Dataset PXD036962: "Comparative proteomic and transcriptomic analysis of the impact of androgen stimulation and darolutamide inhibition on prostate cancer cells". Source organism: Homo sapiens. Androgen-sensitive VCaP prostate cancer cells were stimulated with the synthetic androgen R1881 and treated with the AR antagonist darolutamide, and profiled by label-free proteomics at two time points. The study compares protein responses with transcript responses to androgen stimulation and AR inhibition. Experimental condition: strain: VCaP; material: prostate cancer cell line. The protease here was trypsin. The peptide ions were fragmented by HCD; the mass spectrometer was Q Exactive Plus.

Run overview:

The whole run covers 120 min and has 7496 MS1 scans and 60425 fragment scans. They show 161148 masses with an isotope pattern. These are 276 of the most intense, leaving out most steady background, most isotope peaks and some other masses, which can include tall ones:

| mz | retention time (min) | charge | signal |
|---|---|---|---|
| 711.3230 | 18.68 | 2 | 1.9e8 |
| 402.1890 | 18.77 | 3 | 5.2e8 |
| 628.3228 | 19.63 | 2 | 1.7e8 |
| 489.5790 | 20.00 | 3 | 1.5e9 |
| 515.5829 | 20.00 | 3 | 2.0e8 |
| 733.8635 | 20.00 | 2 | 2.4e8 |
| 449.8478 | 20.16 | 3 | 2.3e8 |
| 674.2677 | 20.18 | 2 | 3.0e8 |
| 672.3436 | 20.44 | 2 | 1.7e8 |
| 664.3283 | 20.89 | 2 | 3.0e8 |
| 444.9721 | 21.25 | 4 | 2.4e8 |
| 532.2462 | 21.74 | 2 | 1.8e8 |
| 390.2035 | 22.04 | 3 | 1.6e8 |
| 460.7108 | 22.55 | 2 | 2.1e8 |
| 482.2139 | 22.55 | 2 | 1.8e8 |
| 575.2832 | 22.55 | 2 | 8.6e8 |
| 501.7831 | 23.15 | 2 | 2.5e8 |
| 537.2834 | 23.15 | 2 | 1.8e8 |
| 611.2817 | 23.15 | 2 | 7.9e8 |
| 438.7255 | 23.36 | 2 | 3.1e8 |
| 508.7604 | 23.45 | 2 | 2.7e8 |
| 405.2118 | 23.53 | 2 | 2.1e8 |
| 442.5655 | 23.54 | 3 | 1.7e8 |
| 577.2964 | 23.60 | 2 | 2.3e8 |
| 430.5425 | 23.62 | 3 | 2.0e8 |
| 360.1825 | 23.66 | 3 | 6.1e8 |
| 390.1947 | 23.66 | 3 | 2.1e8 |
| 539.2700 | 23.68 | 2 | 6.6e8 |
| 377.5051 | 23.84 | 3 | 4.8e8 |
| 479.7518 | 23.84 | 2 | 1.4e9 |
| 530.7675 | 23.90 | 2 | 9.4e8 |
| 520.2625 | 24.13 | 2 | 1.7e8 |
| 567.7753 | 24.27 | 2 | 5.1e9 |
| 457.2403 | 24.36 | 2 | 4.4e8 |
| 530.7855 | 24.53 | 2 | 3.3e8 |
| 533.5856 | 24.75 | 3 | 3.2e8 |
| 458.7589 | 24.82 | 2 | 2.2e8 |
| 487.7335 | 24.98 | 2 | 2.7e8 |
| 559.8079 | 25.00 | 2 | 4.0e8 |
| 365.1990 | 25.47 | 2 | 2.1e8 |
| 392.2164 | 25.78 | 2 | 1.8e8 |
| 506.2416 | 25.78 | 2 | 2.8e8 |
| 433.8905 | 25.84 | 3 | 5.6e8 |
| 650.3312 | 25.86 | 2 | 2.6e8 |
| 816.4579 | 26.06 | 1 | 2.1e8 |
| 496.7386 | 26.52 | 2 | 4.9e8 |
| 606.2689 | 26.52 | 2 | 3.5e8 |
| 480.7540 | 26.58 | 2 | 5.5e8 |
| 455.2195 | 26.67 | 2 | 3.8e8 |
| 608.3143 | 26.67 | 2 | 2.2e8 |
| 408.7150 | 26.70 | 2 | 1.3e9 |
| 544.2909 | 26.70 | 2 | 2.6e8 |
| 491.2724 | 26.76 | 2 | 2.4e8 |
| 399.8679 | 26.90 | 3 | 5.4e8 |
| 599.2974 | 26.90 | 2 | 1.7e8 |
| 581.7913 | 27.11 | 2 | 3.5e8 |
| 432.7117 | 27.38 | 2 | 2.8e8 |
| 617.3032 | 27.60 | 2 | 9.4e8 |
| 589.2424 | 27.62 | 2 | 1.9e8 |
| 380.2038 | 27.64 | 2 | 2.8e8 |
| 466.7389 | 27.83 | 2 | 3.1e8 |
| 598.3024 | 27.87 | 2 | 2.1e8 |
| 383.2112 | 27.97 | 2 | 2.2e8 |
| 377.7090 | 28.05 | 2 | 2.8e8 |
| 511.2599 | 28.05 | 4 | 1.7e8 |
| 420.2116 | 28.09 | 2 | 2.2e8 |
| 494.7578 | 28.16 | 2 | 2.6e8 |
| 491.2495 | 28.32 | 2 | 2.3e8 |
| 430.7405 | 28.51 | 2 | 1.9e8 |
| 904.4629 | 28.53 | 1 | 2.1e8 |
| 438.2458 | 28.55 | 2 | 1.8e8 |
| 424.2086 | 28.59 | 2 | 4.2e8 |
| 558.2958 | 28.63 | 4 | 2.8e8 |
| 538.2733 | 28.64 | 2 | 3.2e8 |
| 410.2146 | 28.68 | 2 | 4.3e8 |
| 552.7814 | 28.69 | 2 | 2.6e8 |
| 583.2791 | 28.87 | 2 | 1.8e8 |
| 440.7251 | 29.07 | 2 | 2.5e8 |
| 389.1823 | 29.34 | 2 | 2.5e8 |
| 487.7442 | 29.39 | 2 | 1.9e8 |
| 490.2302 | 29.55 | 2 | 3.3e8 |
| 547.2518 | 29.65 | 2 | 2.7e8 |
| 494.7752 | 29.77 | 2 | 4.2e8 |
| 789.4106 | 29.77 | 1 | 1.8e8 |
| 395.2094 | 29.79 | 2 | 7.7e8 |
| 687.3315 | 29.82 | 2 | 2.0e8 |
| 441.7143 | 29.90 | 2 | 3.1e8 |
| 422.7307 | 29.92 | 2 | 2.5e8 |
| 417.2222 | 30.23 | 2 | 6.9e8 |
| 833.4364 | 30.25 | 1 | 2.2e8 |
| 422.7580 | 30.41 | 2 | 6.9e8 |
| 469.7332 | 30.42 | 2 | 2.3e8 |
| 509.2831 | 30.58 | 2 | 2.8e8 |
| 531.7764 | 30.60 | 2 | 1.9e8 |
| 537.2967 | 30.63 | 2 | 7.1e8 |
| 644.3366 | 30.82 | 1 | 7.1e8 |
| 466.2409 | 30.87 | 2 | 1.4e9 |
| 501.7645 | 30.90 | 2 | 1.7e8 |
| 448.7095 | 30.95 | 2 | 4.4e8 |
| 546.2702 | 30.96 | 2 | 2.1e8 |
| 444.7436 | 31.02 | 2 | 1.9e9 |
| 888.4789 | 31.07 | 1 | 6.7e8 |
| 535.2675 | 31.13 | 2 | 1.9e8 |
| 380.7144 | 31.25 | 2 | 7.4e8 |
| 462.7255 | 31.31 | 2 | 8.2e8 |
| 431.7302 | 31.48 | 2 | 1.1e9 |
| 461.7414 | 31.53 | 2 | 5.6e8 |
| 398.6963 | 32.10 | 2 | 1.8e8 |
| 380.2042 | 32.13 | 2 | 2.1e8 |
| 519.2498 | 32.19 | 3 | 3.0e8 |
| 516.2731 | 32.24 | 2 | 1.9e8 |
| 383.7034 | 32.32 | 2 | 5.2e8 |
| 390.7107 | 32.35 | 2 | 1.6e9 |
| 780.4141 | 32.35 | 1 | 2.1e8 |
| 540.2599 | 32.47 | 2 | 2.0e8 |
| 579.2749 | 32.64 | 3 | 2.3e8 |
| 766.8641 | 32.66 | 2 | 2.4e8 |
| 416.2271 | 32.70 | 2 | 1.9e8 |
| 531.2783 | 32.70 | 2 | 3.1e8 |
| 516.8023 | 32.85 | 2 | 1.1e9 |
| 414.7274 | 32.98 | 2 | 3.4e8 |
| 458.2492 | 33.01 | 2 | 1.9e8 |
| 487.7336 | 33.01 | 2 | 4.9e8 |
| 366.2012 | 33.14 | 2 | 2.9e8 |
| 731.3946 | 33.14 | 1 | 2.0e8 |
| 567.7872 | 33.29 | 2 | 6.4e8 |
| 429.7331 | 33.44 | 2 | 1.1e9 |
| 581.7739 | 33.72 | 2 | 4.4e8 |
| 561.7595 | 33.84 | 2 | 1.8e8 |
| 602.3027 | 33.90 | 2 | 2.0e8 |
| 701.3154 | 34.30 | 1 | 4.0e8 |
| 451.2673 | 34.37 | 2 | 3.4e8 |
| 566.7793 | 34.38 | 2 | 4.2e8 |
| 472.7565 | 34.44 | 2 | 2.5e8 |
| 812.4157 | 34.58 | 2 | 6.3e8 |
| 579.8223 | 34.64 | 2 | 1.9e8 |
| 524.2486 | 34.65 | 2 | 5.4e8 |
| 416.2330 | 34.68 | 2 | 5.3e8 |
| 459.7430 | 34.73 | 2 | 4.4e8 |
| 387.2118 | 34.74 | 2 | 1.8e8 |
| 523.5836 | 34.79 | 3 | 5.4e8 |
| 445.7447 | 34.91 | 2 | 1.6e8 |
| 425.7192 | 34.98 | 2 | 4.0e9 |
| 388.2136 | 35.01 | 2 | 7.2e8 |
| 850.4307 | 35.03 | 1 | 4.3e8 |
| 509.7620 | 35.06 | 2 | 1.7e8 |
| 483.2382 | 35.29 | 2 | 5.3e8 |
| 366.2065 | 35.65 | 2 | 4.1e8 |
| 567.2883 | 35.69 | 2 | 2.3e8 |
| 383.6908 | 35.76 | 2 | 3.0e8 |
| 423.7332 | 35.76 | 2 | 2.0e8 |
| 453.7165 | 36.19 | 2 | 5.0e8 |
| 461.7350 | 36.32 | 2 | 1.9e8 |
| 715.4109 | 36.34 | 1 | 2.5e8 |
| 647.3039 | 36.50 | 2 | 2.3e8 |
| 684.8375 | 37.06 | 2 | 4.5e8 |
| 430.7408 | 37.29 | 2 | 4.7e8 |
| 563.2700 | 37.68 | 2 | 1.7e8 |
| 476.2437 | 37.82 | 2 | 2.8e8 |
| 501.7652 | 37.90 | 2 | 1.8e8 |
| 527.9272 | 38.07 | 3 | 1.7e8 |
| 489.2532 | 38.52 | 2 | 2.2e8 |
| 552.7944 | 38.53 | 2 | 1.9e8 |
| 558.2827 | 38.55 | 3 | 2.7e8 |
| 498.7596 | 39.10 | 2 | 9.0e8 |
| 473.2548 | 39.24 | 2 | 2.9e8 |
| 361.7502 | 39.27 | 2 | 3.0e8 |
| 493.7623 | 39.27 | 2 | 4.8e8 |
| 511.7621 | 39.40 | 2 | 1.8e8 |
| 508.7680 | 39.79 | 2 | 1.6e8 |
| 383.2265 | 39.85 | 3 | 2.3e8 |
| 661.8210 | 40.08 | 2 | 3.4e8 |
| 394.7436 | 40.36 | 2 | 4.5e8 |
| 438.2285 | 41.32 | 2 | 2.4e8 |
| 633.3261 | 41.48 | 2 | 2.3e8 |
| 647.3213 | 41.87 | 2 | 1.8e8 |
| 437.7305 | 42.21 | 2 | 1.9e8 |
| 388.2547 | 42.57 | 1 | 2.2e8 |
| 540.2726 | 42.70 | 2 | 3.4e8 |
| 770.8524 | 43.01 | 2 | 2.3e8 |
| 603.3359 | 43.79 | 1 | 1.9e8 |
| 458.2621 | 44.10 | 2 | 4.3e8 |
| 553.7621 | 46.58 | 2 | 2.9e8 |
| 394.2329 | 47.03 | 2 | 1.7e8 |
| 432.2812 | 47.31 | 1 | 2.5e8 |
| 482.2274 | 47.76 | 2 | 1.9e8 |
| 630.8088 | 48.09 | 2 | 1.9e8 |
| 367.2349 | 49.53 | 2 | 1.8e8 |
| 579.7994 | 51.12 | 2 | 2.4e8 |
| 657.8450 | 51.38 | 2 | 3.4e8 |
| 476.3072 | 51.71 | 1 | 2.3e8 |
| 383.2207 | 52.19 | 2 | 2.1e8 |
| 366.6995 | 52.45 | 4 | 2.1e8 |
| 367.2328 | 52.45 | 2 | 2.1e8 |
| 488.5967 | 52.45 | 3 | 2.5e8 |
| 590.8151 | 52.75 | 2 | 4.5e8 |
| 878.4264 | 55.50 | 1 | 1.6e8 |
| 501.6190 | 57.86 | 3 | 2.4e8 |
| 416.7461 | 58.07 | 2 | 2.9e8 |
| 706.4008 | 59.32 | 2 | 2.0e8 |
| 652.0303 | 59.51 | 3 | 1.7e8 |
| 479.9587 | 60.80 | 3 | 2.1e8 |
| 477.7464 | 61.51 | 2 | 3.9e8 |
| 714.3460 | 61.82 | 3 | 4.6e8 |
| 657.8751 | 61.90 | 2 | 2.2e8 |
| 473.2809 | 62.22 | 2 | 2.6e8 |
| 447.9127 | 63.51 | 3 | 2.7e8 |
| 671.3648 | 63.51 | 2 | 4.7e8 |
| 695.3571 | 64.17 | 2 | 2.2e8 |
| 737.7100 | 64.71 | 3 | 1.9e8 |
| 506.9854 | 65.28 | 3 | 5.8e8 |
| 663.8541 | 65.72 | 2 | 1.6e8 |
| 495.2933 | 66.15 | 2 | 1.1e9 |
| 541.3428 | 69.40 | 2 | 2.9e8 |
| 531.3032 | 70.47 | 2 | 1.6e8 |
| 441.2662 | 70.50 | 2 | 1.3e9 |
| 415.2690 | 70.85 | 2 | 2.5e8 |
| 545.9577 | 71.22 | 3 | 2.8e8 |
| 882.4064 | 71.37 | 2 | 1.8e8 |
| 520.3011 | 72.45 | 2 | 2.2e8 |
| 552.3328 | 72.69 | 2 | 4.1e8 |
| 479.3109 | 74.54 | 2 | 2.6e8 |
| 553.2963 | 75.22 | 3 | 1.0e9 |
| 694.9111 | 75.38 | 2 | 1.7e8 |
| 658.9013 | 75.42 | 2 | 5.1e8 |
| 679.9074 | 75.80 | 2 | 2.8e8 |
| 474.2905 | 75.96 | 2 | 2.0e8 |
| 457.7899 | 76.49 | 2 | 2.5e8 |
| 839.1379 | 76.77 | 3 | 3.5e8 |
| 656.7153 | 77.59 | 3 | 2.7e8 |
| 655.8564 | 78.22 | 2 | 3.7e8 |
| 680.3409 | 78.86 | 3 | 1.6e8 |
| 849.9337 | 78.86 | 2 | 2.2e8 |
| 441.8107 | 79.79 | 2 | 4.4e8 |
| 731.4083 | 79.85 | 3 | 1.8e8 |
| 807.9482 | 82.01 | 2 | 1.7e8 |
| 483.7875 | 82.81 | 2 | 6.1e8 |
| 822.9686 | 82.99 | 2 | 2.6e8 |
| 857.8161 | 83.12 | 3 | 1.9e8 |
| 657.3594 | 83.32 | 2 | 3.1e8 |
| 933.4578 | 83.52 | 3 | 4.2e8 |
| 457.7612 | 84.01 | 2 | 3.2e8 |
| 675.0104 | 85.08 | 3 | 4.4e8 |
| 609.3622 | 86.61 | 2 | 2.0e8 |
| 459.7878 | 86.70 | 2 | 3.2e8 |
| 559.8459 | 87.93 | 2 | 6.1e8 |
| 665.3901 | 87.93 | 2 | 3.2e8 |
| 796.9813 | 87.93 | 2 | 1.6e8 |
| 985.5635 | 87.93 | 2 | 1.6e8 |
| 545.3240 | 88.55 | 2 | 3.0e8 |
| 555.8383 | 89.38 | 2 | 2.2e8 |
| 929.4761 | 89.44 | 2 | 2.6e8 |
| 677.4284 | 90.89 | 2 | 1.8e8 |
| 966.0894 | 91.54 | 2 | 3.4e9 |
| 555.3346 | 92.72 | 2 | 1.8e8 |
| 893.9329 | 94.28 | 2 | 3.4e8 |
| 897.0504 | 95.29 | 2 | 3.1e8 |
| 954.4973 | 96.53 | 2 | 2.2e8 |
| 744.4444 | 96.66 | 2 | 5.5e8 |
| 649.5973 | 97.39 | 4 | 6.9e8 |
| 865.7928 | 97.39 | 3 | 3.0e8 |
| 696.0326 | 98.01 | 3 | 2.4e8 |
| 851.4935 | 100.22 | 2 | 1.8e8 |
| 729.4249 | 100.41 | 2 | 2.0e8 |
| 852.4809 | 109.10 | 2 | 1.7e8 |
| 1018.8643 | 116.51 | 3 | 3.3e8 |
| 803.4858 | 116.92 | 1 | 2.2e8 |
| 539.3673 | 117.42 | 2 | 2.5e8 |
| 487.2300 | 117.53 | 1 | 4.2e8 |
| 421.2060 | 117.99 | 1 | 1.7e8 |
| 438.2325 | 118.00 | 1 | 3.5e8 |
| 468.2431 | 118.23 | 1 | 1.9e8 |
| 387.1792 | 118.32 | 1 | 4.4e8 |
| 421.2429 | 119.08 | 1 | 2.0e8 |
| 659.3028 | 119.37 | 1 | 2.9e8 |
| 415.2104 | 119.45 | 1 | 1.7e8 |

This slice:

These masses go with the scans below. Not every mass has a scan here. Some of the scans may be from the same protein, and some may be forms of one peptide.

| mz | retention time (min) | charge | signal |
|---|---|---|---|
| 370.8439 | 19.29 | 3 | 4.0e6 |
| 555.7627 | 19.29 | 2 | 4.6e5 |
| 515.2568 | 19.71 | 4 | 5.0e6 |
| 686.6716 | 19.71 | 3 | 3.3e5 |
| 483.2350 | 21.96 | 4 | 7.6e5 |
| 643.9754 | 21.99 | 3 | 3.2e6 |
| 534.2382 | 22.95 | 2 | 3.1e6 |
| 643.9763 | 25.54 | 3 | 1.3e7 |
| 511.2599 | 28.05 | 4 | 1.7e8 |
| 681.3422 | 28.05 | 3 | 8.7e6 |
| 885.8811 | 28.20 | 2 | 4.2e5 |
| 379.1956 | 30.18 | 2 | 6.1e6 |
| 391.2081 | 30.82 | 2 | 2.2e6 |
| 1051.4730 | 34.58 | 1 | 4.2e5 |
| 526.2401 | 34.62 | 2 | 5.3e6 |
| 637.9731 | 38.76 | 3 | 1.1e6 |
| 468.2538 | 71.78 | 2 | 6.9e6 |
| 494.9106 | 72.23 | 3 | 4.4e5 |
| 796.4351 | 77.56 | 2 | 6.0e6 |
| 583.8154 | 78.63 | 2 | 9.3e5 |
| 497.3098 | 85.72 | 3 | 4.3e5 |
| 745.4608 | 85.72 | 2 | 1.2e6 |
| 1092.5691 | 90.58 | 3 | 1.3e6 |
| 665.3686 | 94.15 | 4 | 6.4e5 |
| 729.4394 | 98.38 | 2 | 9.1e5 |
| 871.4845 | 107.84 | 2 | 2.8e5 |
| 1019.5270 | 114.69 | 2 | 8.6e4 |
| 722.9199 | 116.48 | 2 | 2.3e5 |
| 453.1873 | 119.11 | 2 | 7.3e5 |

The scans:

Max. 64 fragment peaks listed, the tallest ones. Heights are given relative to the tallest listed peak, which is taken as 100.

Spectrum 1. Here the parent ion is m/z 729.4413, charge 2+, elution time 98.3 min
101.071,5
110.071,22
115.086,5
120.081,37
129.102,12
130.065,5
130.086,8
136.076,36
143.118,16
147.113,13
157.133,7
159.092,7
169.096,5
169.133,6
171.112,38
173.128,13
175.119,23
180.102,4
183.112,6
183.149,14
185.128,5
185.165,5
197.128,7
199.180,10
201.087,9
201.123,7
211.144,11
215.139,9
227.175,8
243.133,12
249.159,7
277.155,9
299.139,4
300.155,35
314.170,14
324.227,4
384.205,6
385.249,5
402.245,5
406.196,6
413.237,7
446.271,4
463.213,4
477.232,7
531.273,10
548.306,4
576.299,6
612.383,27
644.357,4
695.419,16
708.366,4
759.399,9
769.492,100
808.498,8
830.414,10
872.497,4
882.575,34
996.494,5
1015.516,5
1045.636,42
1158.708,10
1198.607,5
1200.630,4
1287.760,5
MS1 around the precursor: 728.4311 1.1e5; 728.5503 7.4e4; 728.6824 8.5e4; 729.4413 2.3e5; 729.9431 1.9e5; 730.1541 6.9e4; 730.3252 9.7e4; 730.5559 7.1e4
Ranking: {"VAELYLPLLSIAR": 0.99}
Fragment ions: 136.076 imm(Y); 143.118 a2; 157.133 int. IA-28; 171.112 b2; 173.128 int. LS-28; 175.119 y1; 183.112 int. LS-18; 183.149 int. LP-28; 185.128 int. IA; 199.180 int. LL-28; 201.087 int. AE; 201.123 int. LS; 211.144 int. LP; 215.139 int. EL-28; 227.175 int. LL; 243.133 int. EL; 249.159 int. LY-28; 277.155 int. LY; 300.155 b3; 314.170 int. AEL; 324.227 int. LPL; 385.249 y7^2+; 406.196 int. ELY; 413.237 b4; 446.271 y4; 477.232 int. AELY; 548.306 a5; 576.299 b5; 769.492 y7; 882.575 y8; 1045.636 y9; 1158.708 y10; 1287.760 y11

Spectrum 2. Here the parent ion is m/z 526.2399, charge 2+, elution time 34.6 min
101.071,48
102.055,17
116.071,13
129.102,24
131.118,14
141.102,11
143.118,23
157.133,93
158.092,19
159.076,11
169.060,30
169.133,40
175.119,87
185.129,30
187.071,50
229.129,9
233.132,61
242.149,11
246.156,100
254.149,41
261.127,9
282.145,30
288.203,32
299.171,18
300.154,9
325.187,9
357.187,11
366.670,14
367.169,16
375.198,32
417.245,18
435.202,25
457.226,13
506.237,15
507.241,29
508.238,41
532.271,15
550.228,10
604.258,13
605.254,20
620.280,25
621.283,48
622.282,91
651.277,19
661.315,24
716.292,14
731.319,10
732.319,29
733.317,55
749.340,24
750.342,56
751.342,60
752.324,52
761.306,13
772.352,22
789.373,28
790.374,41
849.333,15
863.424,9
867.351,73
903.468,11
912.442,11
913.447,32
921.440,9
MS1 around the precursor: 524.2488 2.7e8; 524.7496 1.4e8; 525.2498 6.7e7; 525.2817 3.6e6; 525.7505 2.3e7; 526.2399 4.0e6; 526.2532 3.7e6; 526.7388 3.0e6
Ranking: {"ALDTTDMER": 0.99}
Fragment ions: 102.055 imm(E); 157.133 a2; 158.092 y1-17; 175.119 y1; 185.129 b2; 282.145 b3-18; 300.154 b3; 435.202 y3; 550.228 y4; 651.277 y5; 752.324 y6; 849.333 y7-18; 867.351 y7
Likely co-fragmented peptide: M[+15.9949]LQEDELR, charge 2, m/z 525.25; its peaks: 261.127 b2; 288.203 y2; 417.245 y3; 532.271 y4; 661.315 y5; 789.373 y6

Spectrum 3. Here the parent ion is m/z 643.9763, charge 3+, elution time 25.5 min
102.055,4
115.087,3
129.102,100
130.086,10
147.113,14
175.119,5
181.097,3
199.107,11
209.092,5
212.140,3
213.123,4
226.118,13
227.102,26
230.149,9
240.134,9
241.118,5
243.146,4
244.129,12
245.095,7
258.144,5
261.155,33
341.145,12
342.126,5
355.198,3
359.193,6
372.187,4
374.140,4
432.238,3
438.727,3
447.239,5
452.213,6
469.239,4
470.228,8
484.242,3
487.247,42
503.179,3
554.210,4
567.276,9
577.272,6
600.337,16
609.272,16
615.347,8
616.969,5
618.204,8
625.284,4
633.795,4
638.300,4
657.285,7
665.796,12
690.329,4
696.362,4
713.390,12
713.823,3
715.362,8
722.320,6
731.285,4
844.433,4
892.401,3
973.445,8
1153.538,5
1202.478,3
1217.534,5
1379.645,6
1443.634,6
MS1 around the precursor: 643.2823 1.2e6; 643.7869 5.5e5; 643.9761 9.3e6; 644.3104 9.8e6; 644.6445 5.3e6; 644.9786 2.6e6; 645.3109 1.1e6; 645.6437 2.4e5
Ranking: {"KETKPEPM[+15.9949]EEDLPENK": 0.99}
Fragment ions: 102.055 imm(E); 129.102 y1-18; 130.086 y1-17; 147.113 y1; 199.107 int. PE-28; 209.092 int. PE-18; 227.102 int. PE; 230.149 a2; 240.134 b2-18; 241.118 b2-17; 243.146 y2-18; 244.129 y4^2+; 245.095 int. PM[+15.9949]; 258.144 b2; 261.155 y2; 341.145 int. PEN; 355.198 int. KPE; 359.193 b3; 372.187 y3-18; 374.140 int. EPM[+15.9949]; 469.239 y4-18; 470.228 y4-17; 487.247 y4; 503.179 int. EPM[+15.9949]E; 577.272 y10-64^2+; 600.337 y5; 609.272 y10^2+; 618.204 int. PM[+15.9949]EED; 638.300 p-17^3+; 657.285 b11-17^2+; 665.796 b11^2+; 696.362 b6-17; 713.390 b6; 713.823 b12-17^2+; 715.362 y6; 722.320 y12^2+; 892.401 b15^2+; 973.445 y8; 1153.538 y10-64; 1217.534 y10; 1443.634 y12

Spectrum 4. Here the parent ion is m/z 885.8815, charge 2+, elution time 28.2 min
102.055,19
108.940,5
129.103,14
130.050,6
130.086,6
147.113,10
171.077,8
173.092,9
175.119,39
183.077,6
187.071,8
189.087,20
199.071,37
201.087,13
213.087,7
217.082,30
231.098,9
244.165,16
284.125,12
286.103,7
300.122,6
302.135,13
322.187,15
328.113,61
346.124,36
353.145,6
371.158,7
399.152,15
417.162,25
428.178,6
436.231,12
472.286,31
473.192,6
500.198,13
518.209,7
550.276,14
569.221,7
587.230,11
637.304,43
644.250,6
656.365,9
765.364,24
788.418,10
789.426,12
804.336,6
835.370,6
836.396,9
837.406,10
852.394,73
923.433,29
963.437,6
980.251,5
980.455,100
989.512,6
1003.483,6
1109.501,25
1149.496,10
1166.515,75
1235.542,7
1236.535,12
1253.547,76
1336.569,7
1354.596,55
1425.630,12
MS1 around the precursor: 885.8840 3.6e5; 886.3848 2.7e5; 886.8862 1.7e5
Ranking: {"DTEATSGEGASQSNNFR": 0.99}
Fragment ions: 102.055 imm(E); 173.092 int. AT; 175.119 y1; 183.077 int. EA-18; 187.071 int. GE; 189.087 a2; 199.071 b2-18; 201.087 int. EA; 213.087 int. TE-18; 217.082 b2; 231.098 int. TE; 284.125 int. TEA-18; 302.135 int. TEA; 322.187 y2; 328.113 b3-18; 346.124 b3; 399.152 b4-18; 417.162 b4; 436.231 y3; 500.198 b5-18; 518.209 b5; 550.276 y4; 587.230 b6-18; 637.304 y5; 644.250 b7-18; 765.364 y6; 835.370 y7-17; 852.394 y7; 923.433 y8; 980.455 y9; 1109.501 y10; 1149.496 y11-17; 1166.515 y11; 1235.542 y12-18; 1253.547 y12; 1354.596 y13; 1425.630 y14

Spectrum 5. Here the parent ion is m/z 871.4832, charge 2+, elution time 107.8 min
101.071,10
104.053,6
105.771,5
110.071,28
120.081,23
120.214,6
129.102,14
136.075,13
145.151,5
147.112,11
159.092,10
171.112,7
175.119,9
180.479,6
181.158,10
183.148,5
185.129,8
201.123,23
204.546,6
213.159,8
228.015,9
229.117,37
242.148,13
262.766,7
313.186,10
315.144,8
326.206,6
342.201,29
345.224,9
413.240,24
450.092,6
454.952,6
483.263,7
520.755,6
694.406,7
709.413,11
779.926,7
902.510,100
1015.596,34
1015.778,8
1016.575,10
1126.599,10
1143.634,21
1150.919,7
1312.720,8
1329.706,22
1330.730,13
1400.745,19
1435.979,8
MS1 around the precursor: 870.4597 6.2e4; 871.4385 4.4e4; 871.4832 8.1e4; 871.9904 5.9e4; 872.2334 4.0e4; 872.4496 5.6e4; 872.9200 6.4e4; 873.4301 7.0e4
Ranking: {"DLIAWQIPFLAEGIR": 0.99}
Fragment ions: 101.071 imm(Q); 120.081 imm(F); 159.092 imm(W); 171.112 int. GI; 175.119 y1; 185.129 int. IA; 201.123 a2; 229.117 b2; 242.148 int. QI; 315.144 int. WQ; 342.201 b3; 345.224 y3; 413.240 b4; 902.510 y8; 1015.596 y9; 1143.634 y10; 1312.720 y11-17; 1329.706 y11; 1400.745 y12

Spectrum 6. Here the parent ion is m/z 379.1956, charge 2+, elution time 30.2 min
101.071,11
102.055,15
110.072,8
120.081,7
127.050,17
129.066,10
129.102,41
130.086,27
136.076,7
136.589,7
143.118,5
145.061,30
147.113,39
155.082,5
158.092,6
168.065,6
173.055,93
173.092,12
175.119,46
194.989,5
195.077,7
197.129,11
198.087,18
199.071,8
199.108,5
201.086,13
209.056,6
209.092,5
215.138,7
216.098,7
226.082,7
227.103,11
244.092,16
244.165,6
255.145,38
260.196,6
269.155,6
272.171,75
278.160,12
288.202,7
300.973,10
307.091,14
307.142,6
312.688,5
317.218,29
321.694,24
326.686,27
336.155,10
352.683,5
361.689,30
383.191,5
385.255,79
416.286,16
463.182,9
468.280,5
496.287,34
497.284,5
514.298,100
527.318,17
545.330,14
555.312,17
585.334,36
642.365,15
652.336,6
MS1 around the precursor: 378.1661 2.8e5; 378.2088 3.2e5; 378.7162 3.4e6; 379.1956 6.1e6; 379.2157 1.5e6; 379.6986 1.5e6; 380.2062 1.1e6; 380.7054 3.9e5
Ranking: {"DGAELPR": 0.99}
Fragment ions: 101.071 int. GA-28; 102.055 imm(E); 129.066 int. GA; 145.061 a2; 158.092 y1-17; 173.055 b2; 173.092 int. AE-28; 175.119 y1; 201.086 int. AE; 216.098 a3; 226.082 b3-18; 244.092 b3; 255.145 y2-17; 272.171 y2; 385.255 y3; 496.287 y4-18; 514.298 y4; 585.334 y5

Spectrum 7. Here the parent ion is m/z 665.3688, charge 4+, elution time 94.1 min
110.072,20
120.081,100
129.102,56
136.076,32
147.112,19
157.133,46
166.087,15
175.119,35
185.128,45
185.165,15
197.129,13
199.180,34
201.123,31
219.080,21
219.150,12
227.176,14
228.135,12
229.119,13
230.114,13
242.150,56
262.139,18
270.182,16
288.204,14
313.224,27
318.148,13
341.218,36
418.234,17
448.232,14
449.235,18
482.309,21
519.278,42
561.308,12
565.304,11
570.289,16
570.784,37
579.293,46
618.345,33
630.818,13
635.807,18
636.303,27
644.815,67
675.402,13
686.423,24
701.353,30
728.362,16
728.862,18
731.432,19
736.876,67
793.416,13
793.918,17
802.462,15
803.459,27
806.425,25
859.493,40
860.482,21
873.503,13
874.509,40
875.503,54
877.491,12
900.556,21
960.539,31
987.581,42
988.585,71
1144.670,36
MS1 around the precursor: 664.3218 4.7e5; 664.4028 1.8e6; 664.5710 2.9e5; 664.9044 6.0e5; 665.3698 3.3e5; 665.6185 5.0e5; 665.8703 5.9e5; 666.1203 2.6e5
Ranking: {"QLLHNHQATNMIALLTGALVTGVDK": 0.99}
Fragment ions: 110.072 imm(H); 129.102 y1-18; 147.112 y1; 230.114 int. TGA; 242.150 b2; 262.139 y2; 341.218 int. GALV; 418.234 y4; 519.278 y5; 570.289 b10-18^2+; 570.784 b10-17^2+; 579.293 b10^2+; 618.345 y6; 635.807 b11-18^2+; 636.303 b11-17^2+; 644.815 b11^2+; 701.353 b12^2+; 728.362 b13-17^2+; 728.862 b13-17^2+ 13C; 731.432 y7; 736.876 b13^2+; 793.416 b14^2+; 793.918 b14^2+ 13C; 802.462 y8; 806.425 y23^3+; 859.493 y9; 960.539 y10

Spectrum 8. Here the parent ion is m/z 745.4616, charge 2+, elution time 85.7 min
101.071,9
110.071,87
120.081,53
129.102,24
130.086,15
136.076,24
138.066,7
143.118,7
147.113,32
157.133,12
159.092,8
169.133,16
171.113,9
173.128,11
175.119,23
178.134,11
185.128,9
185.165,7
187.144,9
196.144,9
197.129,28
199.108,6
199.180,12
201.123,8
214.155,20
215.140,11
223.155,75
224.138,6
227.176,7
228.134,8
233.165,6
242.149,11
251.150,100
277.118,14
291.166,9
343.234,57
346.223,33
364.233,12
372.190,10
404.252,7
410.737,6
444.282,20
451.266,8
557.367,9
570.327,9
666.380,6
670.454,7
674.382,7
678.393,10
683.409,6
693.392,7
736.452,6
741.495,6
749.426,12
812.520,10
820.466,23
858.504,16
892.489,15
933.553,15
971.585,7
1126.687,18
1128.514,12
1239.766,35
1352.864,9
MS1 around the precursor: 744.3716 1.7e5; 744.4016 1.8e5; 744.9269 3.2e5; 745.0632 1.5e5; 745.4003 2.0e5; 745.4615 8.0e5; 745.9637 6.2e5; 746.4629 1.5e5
Ranking: {"HLLSNLAAILTPVK": 0.99}
Fragment ions: 110.071 imm(H); 129.102 y1-18; 130.086 y1-17; 147.113 y1; 157.133 int. LA-28; 169.133 int. PV-28; 171.113 int. TP-28; 173.128 int. LS-28; 185.128 int. LA; 187.144 int. LT-28; 197.129 int. PV; 199.108 int. TP; 199.180 int. LL-28; 201.123 int. LS; 215.140 int. LT; 223.155 a2; 227.176 int. LL; 228.134 int. NL; 251.150 b2; 343.234 y3; 346.223 b3-18; 364.233 b3; 410.737 b8^2+; 444.282 y4; 451.266 b4; 557.367 y5; 670.454 y6; 678.393 b6; 736.452 p-18^2+; 749.426 b7; 812.520 y8; 820.466 b8; 933.553 b9; 1126.687 y11; 1239.766 y12

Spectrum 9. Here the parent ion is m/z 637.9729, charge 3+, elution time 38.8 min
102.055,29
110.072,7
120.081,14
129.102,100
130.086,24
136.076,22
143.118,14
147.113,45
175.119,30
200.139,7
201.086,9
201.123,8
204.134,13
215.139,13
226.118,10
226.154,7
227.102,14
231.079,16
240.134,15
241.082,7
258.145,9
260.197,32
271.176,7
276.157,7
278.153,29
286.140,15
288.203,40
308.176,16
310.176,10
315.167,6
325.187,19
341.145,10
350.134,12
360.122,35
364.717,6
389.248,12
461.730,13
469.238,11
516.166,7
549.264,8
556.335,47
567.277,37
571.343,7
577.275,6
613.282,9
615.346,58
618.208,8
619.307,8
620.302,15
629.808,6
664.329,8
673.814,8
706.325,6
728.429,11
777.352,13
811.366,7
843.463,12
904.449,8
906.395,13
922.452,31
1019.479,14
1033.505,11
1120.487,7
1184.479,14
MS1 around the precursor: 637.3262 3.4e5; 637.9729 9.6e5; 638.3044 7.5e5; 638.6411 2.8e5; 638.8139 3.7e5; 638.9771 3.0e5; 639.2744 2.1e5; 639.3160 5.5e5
Ranking: {"ETKPE[-18.0106]PM[+15.9949]EEDLPENKK": 0.65, "ET[-18.0106]KPEPM[+15.9949]EEDLPENKK": 0.05}
The peaks do not settle the modification site.
Fragment ions under the best match: 102.055 a1; 129.102 y1-18; 130.086 y1-17; 147.113 y1; 308.176 y5^2+; 341.145 int. PEN; 364.717 y6^2+; 389.248 y3; 469.238 int. PENK; 549.264 b5-18; 567.277 b5; 615.346 y5; 618.208 int. PM[+15.9949]EED; 664.329 b6; 728.429 y6; 811.366 b7; 843.463 y7; 1184.479 b10

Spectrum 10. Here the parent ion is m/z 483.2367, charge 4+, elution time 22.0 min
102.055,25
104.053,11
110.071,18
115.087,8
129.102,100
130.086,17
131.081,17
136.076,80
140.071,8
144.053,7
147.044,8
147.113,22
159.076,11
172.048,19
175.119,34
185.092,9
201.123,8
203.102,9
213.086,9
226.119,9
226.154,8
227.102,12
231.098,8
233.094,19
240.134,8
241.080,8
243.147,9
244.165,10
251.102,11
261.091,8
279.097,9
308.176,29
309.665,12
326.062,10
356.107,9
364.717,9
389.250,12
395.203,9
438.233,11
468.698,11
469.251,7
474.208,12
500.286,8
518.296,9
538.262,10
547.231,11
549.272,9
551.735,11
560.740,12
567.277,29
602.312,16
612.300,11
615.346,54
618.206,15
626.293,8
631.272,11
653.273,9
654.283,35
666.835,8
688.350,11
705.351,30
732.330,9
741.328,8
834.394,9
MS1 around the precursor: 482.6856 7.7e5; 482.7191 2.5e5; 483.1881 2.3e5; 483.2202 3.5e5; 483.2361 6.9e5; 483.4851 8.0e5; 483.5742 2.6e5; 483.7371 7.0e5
Ranking: {"ETKPEPM[+15.9949]EEDLPENKK": 0.90}
Fragment ions: 102.055 a1; 104.053 imm(M); 129.102 y1-18; 130.086 y1-17; 147.113 y1; 203.102 a2; 213.086 b2-18; 231.098 b2; 308.176 y5^2+; 364.717 y6^2+; 389.250 y3; 438.233 b4-18; 500.286 y4-18; 518.296 y4; 567.277 y14^3+; 615.346 y5; 618.206 int. PM[+15.9949]EED

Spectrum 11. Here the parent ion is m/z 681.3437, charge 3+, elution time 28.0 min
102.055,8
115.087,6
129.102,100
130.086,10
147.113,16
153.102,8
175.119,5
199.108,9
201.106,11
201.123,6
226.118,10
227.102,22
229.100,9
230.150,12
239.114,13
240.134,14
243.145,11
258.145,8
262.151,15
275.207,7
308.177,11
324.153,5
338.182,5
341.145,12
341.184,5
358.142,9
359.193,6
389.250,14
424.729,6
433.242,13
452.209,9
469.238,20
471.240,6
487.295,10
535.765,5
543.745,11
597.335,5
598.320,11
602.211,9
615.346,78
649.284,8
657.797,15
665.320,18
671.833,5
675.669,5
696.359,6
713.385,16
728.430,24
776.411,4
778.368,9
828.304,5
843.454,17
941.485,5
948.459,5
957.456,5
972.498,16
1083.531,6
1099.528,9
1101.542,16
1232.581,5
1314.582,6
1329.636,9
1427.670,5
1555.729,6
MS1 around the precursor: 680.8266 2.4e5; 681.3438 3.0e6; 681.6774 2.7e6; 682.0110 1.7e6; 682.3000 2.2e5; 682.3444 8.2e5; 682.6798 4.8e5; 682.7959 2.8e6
Compared with scan 10, this peptide measures about 112.09 Da heavier. Shared peaks include that scan's y1, y3, y5 and y5^2+.
Ranking: {"KETKPEPMEEDLPENKK": 0.99}
Fragment ions: 102.055 imm(E); 129.102 y1-18; 130.086 y1-17; 147.113 y1; 199.108 int. PE-28; 201.106 int. PM-28; 227.102 int. PE; 229.100 int. PM; 230.150 a2; 240.134 b2-18; 243.145 int. NK; 258.145 b2; 275.207 y2; 308.177 y5^2+; 324.153 int. PEP; 341.145 int. PEN; 341.184 b3-18; 358.142 int. EPM; 359.193 b3; 389.250 y3; 469.238 int. PENK; 471.240 b8^2+; 535.765 b9^2+; 597.335 y5-18; 598.320 y5-17; 602.211 int. PMEED; 615.346 y5; 649.284 b11-17^2+; 657.797 b11^2+; 665.320 y11^2+; 675.669 p-17^3+; 696.359 b6-17; 713.385 b6; 728.430 y6; 778.368 y13^2+; 843.454 y7; 948.459 b16^2+; 957.456 y16^2+; 972.498 y8; 1083.531 y9-18; 1101.542 y9; 1232.581 y10; 1314.582 b11; 1329.636 y11; 1427.670 b12; 1555.729 y13

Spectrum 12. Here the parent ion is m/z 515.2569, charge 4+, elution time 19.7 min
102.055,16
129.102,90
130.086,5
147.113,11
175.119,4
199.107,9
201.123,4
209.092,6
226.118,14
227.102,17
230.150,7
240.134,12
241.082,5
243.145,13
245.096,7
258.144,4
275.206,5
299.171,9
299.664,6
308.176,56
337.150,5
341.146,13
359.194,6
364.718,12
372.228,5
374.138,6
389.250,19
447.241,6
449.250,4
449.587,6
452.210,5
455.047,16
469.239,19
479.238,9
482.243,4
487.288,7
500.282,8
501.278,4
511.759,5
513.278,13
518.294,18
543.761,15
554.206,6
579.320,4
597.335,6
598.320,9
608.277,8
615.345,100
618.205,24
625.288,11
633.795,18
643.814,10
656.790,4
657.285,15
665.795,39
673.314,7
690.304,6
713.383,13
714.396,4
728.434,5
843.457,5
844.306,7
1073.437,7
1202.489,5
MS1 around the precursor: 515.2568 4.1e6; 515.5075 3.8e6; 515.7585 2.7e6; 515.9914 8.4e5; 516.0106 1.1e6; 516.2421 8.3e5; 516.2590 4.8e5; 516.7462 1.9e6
Compared with scan 11, this peptide measures about 15.99 Da heavier. Shared peaks include scan 11's b6, y1, y2, y3, y5, y5^2+, y6 and y7. Moved by the same mass, divided by the ion's charge: that scan's b8^2+ to 479.238, b9^2+ to 543.761, b11^2+ to 665.795, y11^2+ to 673.314.
Ranking: {"KETKPEPM[+15.9949]EEDLPENKK": 0.99}
Fragment ions: 102.055 imm(E); 129.102 y1-18; 130.086 y1-17; 147.113 y1; 199.107 int. PE-28; 209.092 int. PE-18; 227.102 int. PE; 230.150 a2; 240.134 b2-18; 243.145 int. NK; 245.096 int. PM[+15.9949]; 258.144 b2; 275.206 y2; 299.171 y5-18^2+; 299.664 y5-17^2+; 308.176 y5^2+; 341.146 int. PEN; 359.194 b3; 364.718 y6^2+; 372.228 y3-17; 374.138 int. EPM[+15.9949]; 389.250 y3; 469.239 int. PENK; 479.238 b8^2+; 487.288 b4; 500.282 y4-18; 518.294 y4; 543.761 b9^2+; 597.335 y5-18; 598.320 y5-17; 608.277 b10^2+; 615.345 y5; 618.205 int. PM[+15.9949]EED; 656.790 b11-18^2+; 657.285 b11-17^2+; 665.795 b11^2+; 673.314 y11^2+; 713.383 b6; 728.434 y6; 843.457 y7

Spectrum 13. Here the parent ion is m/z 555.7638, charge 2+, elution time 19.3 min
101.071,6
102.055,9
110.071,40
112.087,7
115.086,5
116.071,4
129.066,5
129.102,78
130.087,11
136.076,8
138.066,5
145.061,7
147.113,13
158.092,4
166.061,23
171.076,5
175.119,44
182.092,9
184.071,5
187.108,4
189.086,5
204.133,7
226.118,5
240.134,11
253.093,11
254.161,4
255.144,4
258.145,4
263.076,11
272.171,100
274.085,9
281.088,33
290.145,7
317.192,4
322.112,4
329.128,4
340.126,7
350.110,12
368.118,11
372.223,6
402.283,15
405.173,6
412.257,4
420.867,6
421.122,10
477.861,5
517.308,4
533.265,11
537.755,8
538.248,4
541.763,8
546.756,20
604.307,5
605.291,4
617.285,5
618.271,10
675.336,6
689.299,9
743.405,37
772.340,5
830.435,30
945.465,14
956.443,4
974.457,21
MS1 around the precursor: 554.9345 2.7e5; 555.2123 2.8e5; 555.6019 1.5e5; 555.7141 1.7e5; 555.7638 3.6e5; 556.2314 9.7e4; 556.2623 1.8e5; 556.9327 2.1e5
Ranking: {"[+27.9949]-HDSPEDVKR": 0.90}
Fragment ions: 102.055 imm(E); 110.071 imm(H); 112.087 imm(R-17); 138.066 a1; 158.092 y1-17; 166.061 b1; 175.119 y1; 253.093 a2; 263.076 b2-18; 281.088 b2; 340.126 a3; 350.110 b3-18; 368.118 b3; 402.283 y3; 517.308 y4; 546.756 p-18^2+; 743.405 y6; 830.435 y7; 945.465 y8

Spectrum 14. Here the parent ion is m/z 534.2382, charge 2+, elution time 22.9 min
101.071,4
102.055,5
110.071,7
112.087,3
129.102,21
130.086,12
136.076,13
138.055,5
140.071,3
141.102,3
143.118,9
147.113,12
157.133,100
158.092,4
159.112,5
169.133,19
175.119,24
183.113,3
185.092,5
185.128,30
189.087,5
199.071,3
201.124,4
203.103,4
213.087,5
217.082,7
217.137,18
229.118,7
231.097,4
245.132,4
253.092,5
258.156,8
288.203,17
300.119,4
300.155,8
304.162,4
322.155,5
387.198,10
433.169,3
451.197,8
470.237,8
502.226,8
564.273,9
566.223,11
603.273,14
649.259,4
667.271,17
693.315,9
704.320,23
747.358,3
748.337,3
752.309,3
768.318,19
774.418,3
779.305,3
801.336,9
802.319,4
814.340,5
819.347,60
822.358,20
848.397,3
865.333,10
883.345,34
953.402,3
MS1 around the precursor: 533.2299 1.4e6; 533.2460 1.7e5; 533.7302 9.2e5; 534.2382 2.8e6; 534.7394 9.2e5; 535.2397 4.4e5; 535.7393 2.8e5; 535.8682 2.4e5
Compared with scan 2, this peptide measures about 16.00 Da heavier. Recurring here: that scan's b2, b3 and y1. Shifted by that mass: that scan's y3 to 451.197, y4 to 566.223, y5 to 667.271, y6 to 768.318, y7 to 883.345.
Ranking: {"ALDTTDM[+15.9949]ER": 0.99}
Fragment ions: 102.055 imm(E); 112.087 imm(R-17); 157.133 a2; 158.092 y1-17; 175.119 y1; 185.128 b2; 300.155 b3; 304.162 y2; 387.198 y3-64; 433.169 y7-18^2+; 451.197 y3; 502.226 y4-64; 566.223 y4; 603.273 y5-64; 649.259 y5-18; 667.271 y5; 704.320 y6-64; 768.318 y6; 819.347 y7-64; 865.333 y7-18; 883.345 y7

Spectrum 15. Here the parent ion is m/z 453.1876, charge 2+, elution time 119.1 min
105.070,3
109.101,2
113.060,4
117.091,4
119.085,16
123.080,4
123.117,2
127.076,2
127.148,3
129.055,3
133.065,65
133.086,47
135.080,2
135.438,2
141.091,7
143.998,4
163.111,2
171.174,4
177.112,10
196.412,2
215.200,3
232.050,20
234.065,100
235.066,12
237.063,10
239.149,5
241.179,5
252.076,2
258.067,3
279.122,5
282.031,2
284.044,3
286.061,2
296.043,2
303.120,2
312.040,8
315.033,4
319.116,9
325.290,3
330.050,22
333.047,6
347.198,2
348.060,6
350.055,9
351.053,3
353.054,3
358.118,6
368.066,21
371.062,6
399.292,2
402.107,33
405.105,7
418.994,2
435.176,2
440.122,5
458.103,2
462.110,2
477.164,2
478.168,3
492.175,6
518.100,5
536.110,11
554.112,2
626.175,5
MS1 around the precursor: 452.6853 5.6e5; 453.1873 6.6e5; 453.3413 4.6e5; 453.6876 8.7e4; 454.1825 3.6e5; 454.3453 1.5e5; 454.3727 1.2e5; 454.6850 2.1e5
Ranking: none found

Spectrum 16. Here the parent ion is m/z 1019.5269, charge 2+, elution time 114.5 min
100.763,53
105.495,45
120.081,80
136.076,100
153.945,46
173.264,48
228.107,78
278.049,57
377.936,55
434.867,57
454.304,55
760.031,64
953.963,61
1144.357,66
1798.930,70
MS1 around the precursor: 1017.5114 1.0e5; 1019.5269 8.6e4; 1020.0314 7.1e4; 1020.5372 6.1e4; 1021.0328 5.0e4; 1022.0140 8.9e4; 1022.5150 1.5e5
Ranking: {"THKWFATTDWIAIYQR isolated at M+1": 0.45}
Fragment ions: 120.081 imm(F); 136.076 imm(Y); 1798.930 y14

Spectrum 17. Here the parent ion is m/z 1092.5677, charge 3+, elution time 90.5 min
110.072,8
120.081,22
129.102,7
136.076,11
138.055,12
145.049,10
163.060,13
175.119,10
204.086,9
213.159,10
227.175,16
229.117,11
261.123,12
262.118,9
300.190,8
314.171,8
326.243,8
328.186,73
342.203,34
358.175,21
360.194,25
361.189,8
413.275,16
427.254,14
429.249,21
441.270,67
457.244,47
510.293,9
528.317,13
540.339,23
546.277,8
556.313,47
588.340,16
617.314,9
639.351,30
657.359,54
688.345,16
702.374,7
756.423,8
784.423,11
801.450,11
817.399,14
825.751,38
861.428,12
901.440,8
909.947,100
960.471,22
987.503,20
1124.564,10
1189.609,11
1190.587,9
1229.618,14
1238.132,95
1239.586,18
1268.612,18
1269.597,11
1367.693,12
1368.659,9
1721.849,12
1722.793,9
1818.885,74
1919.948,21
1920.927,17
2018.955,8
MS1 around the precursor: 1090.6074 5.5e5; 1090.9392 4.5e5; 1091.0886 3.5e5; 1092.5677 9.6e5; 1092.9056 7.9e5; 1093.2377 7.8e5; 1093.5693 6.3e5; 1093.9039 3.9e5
Ranking: {"VDLLVFNPPYVVTPPQEVGSHGIEAAWAGGR": 0.99}
Fragment ions: 110.072 imm(H); 120.081 imm(F); 136.076 imm(Y); 175.119 y1; 213.159 int. LV; 227.175 int. LL; 229.117 int. DL; 261.123 int. PY; 262.118 int. FN; 300.190 a3; 314.171 int. IEA; 326.243 int. LLV; 328.186 b3; 342.203 int. DLL; 358.175 int. PPY; 360.194 y4; 361.189 int. VFN; 413.275 a4; 441.270 b4; 457.244 int. PPYV; 540.339 b5; 546.277 y5; 556.313 int. PPYVV; 617.314 y6; 657.359 int. PPYVVT; 688.345 y7; 784.423 b7-17; 801.450 b7; 817.399 y8; 861.428 y17^2+; 901.440 y18-17^2+; 909.947 y18^2+; 960.471 y19^2+; 987.503 y10; 1124.564 y11; 1189.609 y23^2+; 1229.618 y24-17^2+; 1238.132 y24^2+; 1268.612 y13; 1367.693 y14; 1368.659 y26^2+; 1721.849 y17; 1818.885 y18; 1919.948 y19

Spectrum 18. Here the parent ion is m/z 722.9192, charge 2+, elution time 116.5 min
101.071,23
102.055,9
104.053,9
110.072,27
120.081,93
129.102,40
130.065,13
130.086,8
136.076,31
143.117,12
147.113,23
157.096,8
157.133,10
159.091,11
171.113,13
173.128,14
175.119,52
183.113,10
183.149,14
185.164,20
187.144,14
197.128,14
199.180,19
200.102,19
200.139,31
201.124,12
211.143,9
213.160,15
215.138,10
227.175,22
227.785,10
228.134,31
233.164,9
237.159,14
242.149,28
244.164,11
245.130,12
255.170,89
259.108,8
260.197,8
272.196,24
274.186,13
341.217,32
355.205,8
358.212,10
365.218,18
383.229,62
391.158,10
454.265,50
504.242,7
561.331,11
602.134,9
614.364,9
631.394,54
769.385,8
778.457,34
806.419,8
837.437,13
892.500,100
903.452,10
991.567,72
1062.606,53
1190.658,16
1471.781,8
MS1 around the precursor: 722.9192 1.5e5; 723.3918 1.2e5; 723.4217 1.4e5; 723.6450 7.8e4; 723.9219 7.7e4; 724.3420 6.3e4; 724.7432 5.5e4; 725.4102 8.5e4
Ranking: {"[+27.9949]-ILQAVNFPFLVR": 0.85}
Fragment ions: 101.071 imm(Q); 120.081 imm(F); 143.117 int. AV-28; 171.113 int. AV; 175.119 y1; 185.164 int. LV-28; 200.102 int. QA; 213.160 int. LV; 227.175 a2; 237.159 b2-18; 242.149 int. LQ; 255.170 b2; 274.186 y2; 358.212 int. PFL; 365.218 b3-18; 383.229 b3; 454.265 b4; 614.364 y5-17; 631.394 y5; 778.457 y6; 892.500 y7; 991.567 y8; 1062.606 y9; 1190.658 y10

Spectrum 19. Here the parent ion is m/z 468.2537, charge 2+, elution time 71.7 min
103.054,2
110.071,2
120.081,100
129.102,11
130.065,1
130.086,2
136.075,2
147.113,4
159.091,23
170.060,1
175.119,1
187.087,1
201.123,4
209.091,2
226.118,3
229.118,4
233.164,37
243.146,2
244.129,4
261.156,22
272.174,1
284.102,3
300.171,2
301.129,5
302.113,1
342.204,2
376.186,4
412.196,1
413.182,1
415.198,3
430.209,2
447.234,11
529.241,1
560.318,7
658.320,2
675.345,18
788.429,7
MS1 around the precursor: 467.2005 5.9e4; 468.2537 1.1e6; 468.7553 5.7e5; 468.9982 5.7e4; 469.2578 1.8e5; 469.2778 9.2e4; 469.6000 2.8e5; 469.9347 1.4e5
Ranking: {"FLDLWNK": 0.99}
Fragment ions: 120.081 imm(F); 129.102 y1-18; 130.086 y1-17; 147.113 y1; 159.091 imm(W); 201.123 int. LD-28; 229.118 int. LD; 233.164 a2; 243.146 b2-18; 244.129 y2-17; 261.156 b2; 272.174 int. LW-28; 300.171 int. LW; 301.129 int. WN; 342.204 int. LDL; 376.186 b3; 415.198 int. DLW; 430.209 y3-17; 447.234 y3; 529.241 int. DLWN; 560.318 y4; 658.320 y5-17; 675.345 b5; 788.429 y6

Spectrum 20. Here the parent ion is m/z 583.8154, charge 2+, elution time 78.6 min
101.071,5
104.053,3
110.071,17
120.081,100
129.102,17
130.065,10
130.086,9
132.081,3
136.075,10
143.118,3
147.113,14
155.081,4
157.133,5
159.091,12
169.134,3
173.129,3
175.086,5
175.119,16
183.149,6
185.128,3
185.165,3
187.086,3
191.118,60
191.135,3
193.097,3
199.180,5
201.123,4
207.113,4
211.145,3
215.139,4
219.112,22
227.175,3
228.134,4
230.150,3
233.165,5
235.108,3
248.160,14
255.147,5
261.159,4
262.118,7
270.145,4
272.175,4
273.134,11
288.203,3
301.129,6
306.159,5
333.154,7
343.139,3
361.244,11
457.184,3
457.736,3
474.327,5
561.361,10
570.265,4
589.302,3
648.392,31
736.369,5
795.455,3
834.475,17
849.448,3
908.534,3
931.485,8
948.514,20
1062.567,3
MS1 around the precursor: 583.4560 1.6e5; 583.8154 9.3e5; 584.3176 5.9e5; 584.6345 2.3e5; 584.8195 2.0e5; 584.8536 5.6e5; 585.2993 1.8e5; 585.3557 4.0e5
Ranking: {"AFNWSSILTK": 0.99}
Fragment ions: 120.081 imm(F); 129.102 y1-18; 130.086 y1-17; 147.113 y1; 159.091 imm(W); 173.129 int. SI-28; 191.118 a2; 199.180 int. IL-28; 201.123 int. SI; 215.139 int. LT; 219.112 b2; 227.175 int. IL; 230.150 y2-18; 248.160 y2; 262.118 int. FN; 272.175 y5-18^2+; 273.134 int. NW-28; 301.129 int. NW; 333.154 b3; 361.244 y3; 474.327 y4; 561.361 y5; 648.392 y6; 834.475 y7; 931.485 y8-17; 948.514 y8

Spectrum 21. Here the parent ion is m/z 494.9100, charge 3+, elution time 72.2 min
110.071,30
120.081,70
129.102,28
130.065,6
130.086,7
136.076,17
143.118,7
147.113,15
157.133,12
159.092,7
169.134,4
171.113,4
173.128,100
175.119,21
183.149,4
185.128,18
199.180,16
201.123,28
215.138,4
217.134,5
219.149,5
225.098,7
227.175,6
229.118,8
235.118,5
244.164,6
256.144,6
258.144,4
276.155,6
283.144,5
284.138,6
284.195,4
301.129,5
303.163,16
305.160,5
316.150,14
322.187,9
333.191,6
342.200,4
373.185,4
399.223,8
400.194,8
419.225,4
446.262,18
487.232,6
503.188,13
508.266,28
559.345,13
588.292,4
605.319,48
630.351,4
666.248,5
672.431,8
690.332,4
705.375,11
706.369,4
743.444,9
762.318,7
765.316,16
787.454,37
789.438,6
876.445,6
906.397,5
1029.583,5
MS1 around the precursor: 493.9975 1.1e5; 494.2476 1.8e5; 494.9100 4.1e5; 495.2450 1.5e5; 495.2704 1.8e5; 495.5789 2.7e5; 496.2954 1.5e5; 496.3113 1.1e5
Ranking: {"VYHSYDLPWFR": 0.99}
Fragment ions: 110.071 imm(H); 120.081 imm(F); 136.076 imm(Y); 159.092 imm(W); 175.119 y1; 303.163 y4^2+; 305.160 y2-17; 322.187 y2; 400.194 b3; 487.232 b4; 503.188 int. HSYD; 508.266 y3; 588.292 y4-17; 605.319 y4; 765.316 b6

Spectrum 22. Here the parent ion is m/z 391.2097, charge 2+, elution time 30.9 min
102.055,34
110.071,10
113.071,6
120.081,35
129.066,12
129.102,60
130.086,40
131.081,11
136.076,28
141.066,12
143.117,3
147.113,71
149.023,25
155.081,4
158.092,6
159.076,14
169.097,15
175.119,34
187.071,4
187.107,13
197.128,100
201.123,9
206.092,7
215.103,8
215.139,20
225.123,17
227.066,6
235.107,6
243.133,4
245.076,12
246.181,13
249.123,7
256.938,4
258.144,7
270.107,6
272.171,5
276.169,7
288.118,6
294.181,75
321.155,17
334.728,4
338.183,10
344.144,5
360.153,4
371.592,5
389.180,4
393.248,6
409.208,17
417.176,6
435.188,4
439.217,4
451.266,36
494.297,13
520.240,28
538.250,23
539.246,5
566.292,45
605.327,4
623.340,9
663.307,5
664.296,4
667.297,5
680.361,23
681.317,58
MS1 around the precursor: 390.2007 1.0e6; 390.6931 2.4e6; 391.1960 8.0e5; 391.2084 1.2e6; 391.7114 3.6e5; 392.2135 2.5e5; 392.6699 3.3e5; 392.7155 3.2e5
Ranking: {"TGETFVK": 0.99}
Fragment ions: 102.055 imm(E); 120.081 imm(F); 129.102 y1-18; 130.086 y1-17; 131.081 a2; 141.066 b2-18; 147.113 y1; 159.076 b2; 246.181 y2; 270.107 b3-18; 288.118 b3; 393.248 y3; 435.188 int. GETF; 494.297 y4; 605.327 y5-18; 623.340 y5; 680.361 y6

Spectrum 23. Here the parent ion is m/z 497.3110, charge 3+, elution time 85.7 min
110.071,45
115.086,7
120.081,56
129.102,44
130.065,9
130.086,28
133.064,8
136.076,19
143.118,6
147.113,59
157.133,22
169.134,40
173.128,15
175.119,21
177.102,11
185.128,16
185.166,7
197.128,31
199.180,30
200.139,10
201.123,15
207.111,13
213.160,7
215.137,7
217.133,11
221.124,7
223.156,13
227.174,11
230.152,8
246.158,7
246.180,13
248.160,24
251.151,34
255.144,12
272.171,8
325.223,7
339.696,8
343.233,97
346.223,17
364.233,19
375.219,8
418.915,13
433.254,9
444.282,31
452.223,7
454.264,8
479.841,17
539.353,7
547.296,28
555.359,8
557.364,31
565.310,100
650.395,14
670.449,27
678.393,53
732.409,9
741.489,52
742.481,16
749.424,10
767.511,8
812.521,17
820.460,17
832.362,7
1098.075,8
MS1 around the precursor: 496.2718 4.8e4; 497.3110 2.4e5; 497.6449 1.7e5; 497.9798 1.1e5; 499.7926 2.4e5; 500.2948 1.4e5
Same neutral mass as scan 8, at another charge and at about the same time. Recurring here: scan 8's b7, b8, y1, y3, y4, y5, y6 and y8.
Ranking: {"HLLSNLAAILTPVK": 0.99}
Fragment ions: 110.071 imm(H); 129.102 y1-18; 130.086 y1-17; 147.113 y1; 157.133 int. LA-28; 169.134 int. PV-28; 173.128 int. LS-28; 185.128 int. LA; 197.128 int. PV; 199.180 int. LL-28; 201.123 int. LS; 215.137 int. LT; 217.133 b4-18^2+; 223.156 a2; 227.174 int. LL; 246.180 y2; 251.151 b2; 325.223 y3-18; 339.696 b6^2+; 343.233 y3; 346.223 b3-18; 364.233 b3; 375.219 b7^2+; 433.254 b4-18; 444.282 y4; 539.353 y5-18; 547.296 b5-18; 557.364 y5; 565.310 b5; 650.395 a6; 670.449 y6; 678.393 b6; 732.409 b7-17; 741.489 y7; 749.424 b7; 812.521 y8; 820.460 b8

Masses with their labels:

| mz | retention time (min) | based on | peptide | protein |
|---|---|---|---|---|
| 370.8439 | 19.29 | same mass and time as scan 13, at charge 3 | [+27.9949]-HDSPEDVKR | STIP1 |
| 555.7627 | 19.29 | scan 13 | [+27.9949]-HDSPEDVKR | STIP1 |
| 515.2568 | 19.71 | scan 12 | KETKPEPM[+15.9949]EEDLPENKK | STIP1 |
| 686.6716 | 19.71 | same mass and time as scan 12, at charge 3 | KETKPEPM[+15.9949]EEDLPENKK | STIP1 |
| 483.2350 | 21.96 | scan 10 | ETKPEPM[+15.9949]EEDLPENKK | STIP1 |
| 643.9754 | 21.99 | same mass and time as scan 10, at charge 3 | ETKPEPM[+15.9949]EEDLPENKK | STIP1 |
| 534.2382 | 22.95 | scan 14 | ALDTTDM[+15.9949]ER | SUPT6H |
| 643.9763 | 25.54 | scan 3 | KETKPEPM[+15.9949]EEDLPENK | STIP1 |
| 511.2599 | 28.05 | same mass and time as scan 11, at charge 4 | KETKPEPMEEDLPENKK | STIP1 |
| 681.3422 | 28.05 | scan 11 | KETKPEPMEEDLPENKK | STIP1 |
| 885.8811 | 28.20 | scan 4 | DTEATSGEGASQSNNFR | ZNF618 |
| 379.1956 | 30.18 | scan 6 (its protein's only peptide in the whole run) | DGAELPR | NKIRAS2 (rests on one peptide) |
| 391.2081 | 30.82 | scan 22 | TGETFVK | DOCK1 |
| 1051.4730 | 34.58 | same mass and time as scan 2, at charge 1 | ALDTTDMER | SUPT6H |
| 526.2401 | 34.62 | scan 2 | ALDTTDMER | SUPT6H |
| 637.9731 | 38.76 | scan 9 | ETKPE[-18.0106]PM[+15.9949]EEDLPENKK (uncertain) | STIP1, if the peptide is right |
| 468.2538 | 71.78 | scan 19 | FLDLWNK | DCUN1D1 |
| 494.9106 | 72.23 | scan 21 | VYHSYDLPWFR | CDS2 (or a close relative) |
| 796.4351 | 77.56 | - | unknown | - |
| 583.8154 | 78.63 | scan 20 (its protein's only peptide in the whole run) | AFNWSSILTK | ZNF718 (rests on one peptide) |
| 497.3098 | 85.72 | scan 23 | HLLSNLAAILTPVK | ZNF618 |
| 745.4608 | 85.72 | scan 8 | HLLSNLAAILTPVK | ZNF618 |
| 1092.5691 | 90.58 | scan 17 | VDLLVFNPPYVVTPPQEVGSHGIEAAWAGGR | HEMK2 |
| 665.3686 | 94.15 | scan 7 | QLLHNHQATNMIALLTGALVTGVDK | DSEL |
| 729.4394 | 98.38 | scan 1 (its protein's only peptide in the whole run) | VAELYLPLLSIAR | DOCK6 (rests on one peptide) |
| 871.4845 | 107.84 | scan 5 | DLIAWQIPFLAEGIR | DOCK1 |
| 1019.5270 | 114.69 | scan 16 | THKWFATTDWIAIYQR isolated at M+1 (only a guess) | PRKACB, if the peptide is right |
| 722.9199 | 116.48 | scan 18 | [+27.9949]-ILQAVNFPFLVR | PRKACB |
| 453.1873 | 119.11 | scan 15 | unknown | - |

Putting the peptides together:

- Scans 3, 10, 11, 12 and 13: 4 peptides of Stress-induced-phosphoprotein 1 (STIP1, P31948). These scans cover residues 207-223 and 479-487 of its 543 residues. Scan 9 may belong here too.
- Scans 4, 8 and 23: 2 peptides of Zinc finger protein 618 (ZNF618, Q5T7W0). These scans cover residues 171-187 and 730-743 of its 954 residues.
- Scans 5 and 22: 2 peptides of Dedicator of cytokinesis protein 1 (DOCK1, Q14185). These scans cover residues 1166-1172 and 1566-1580 of its 1865 residues.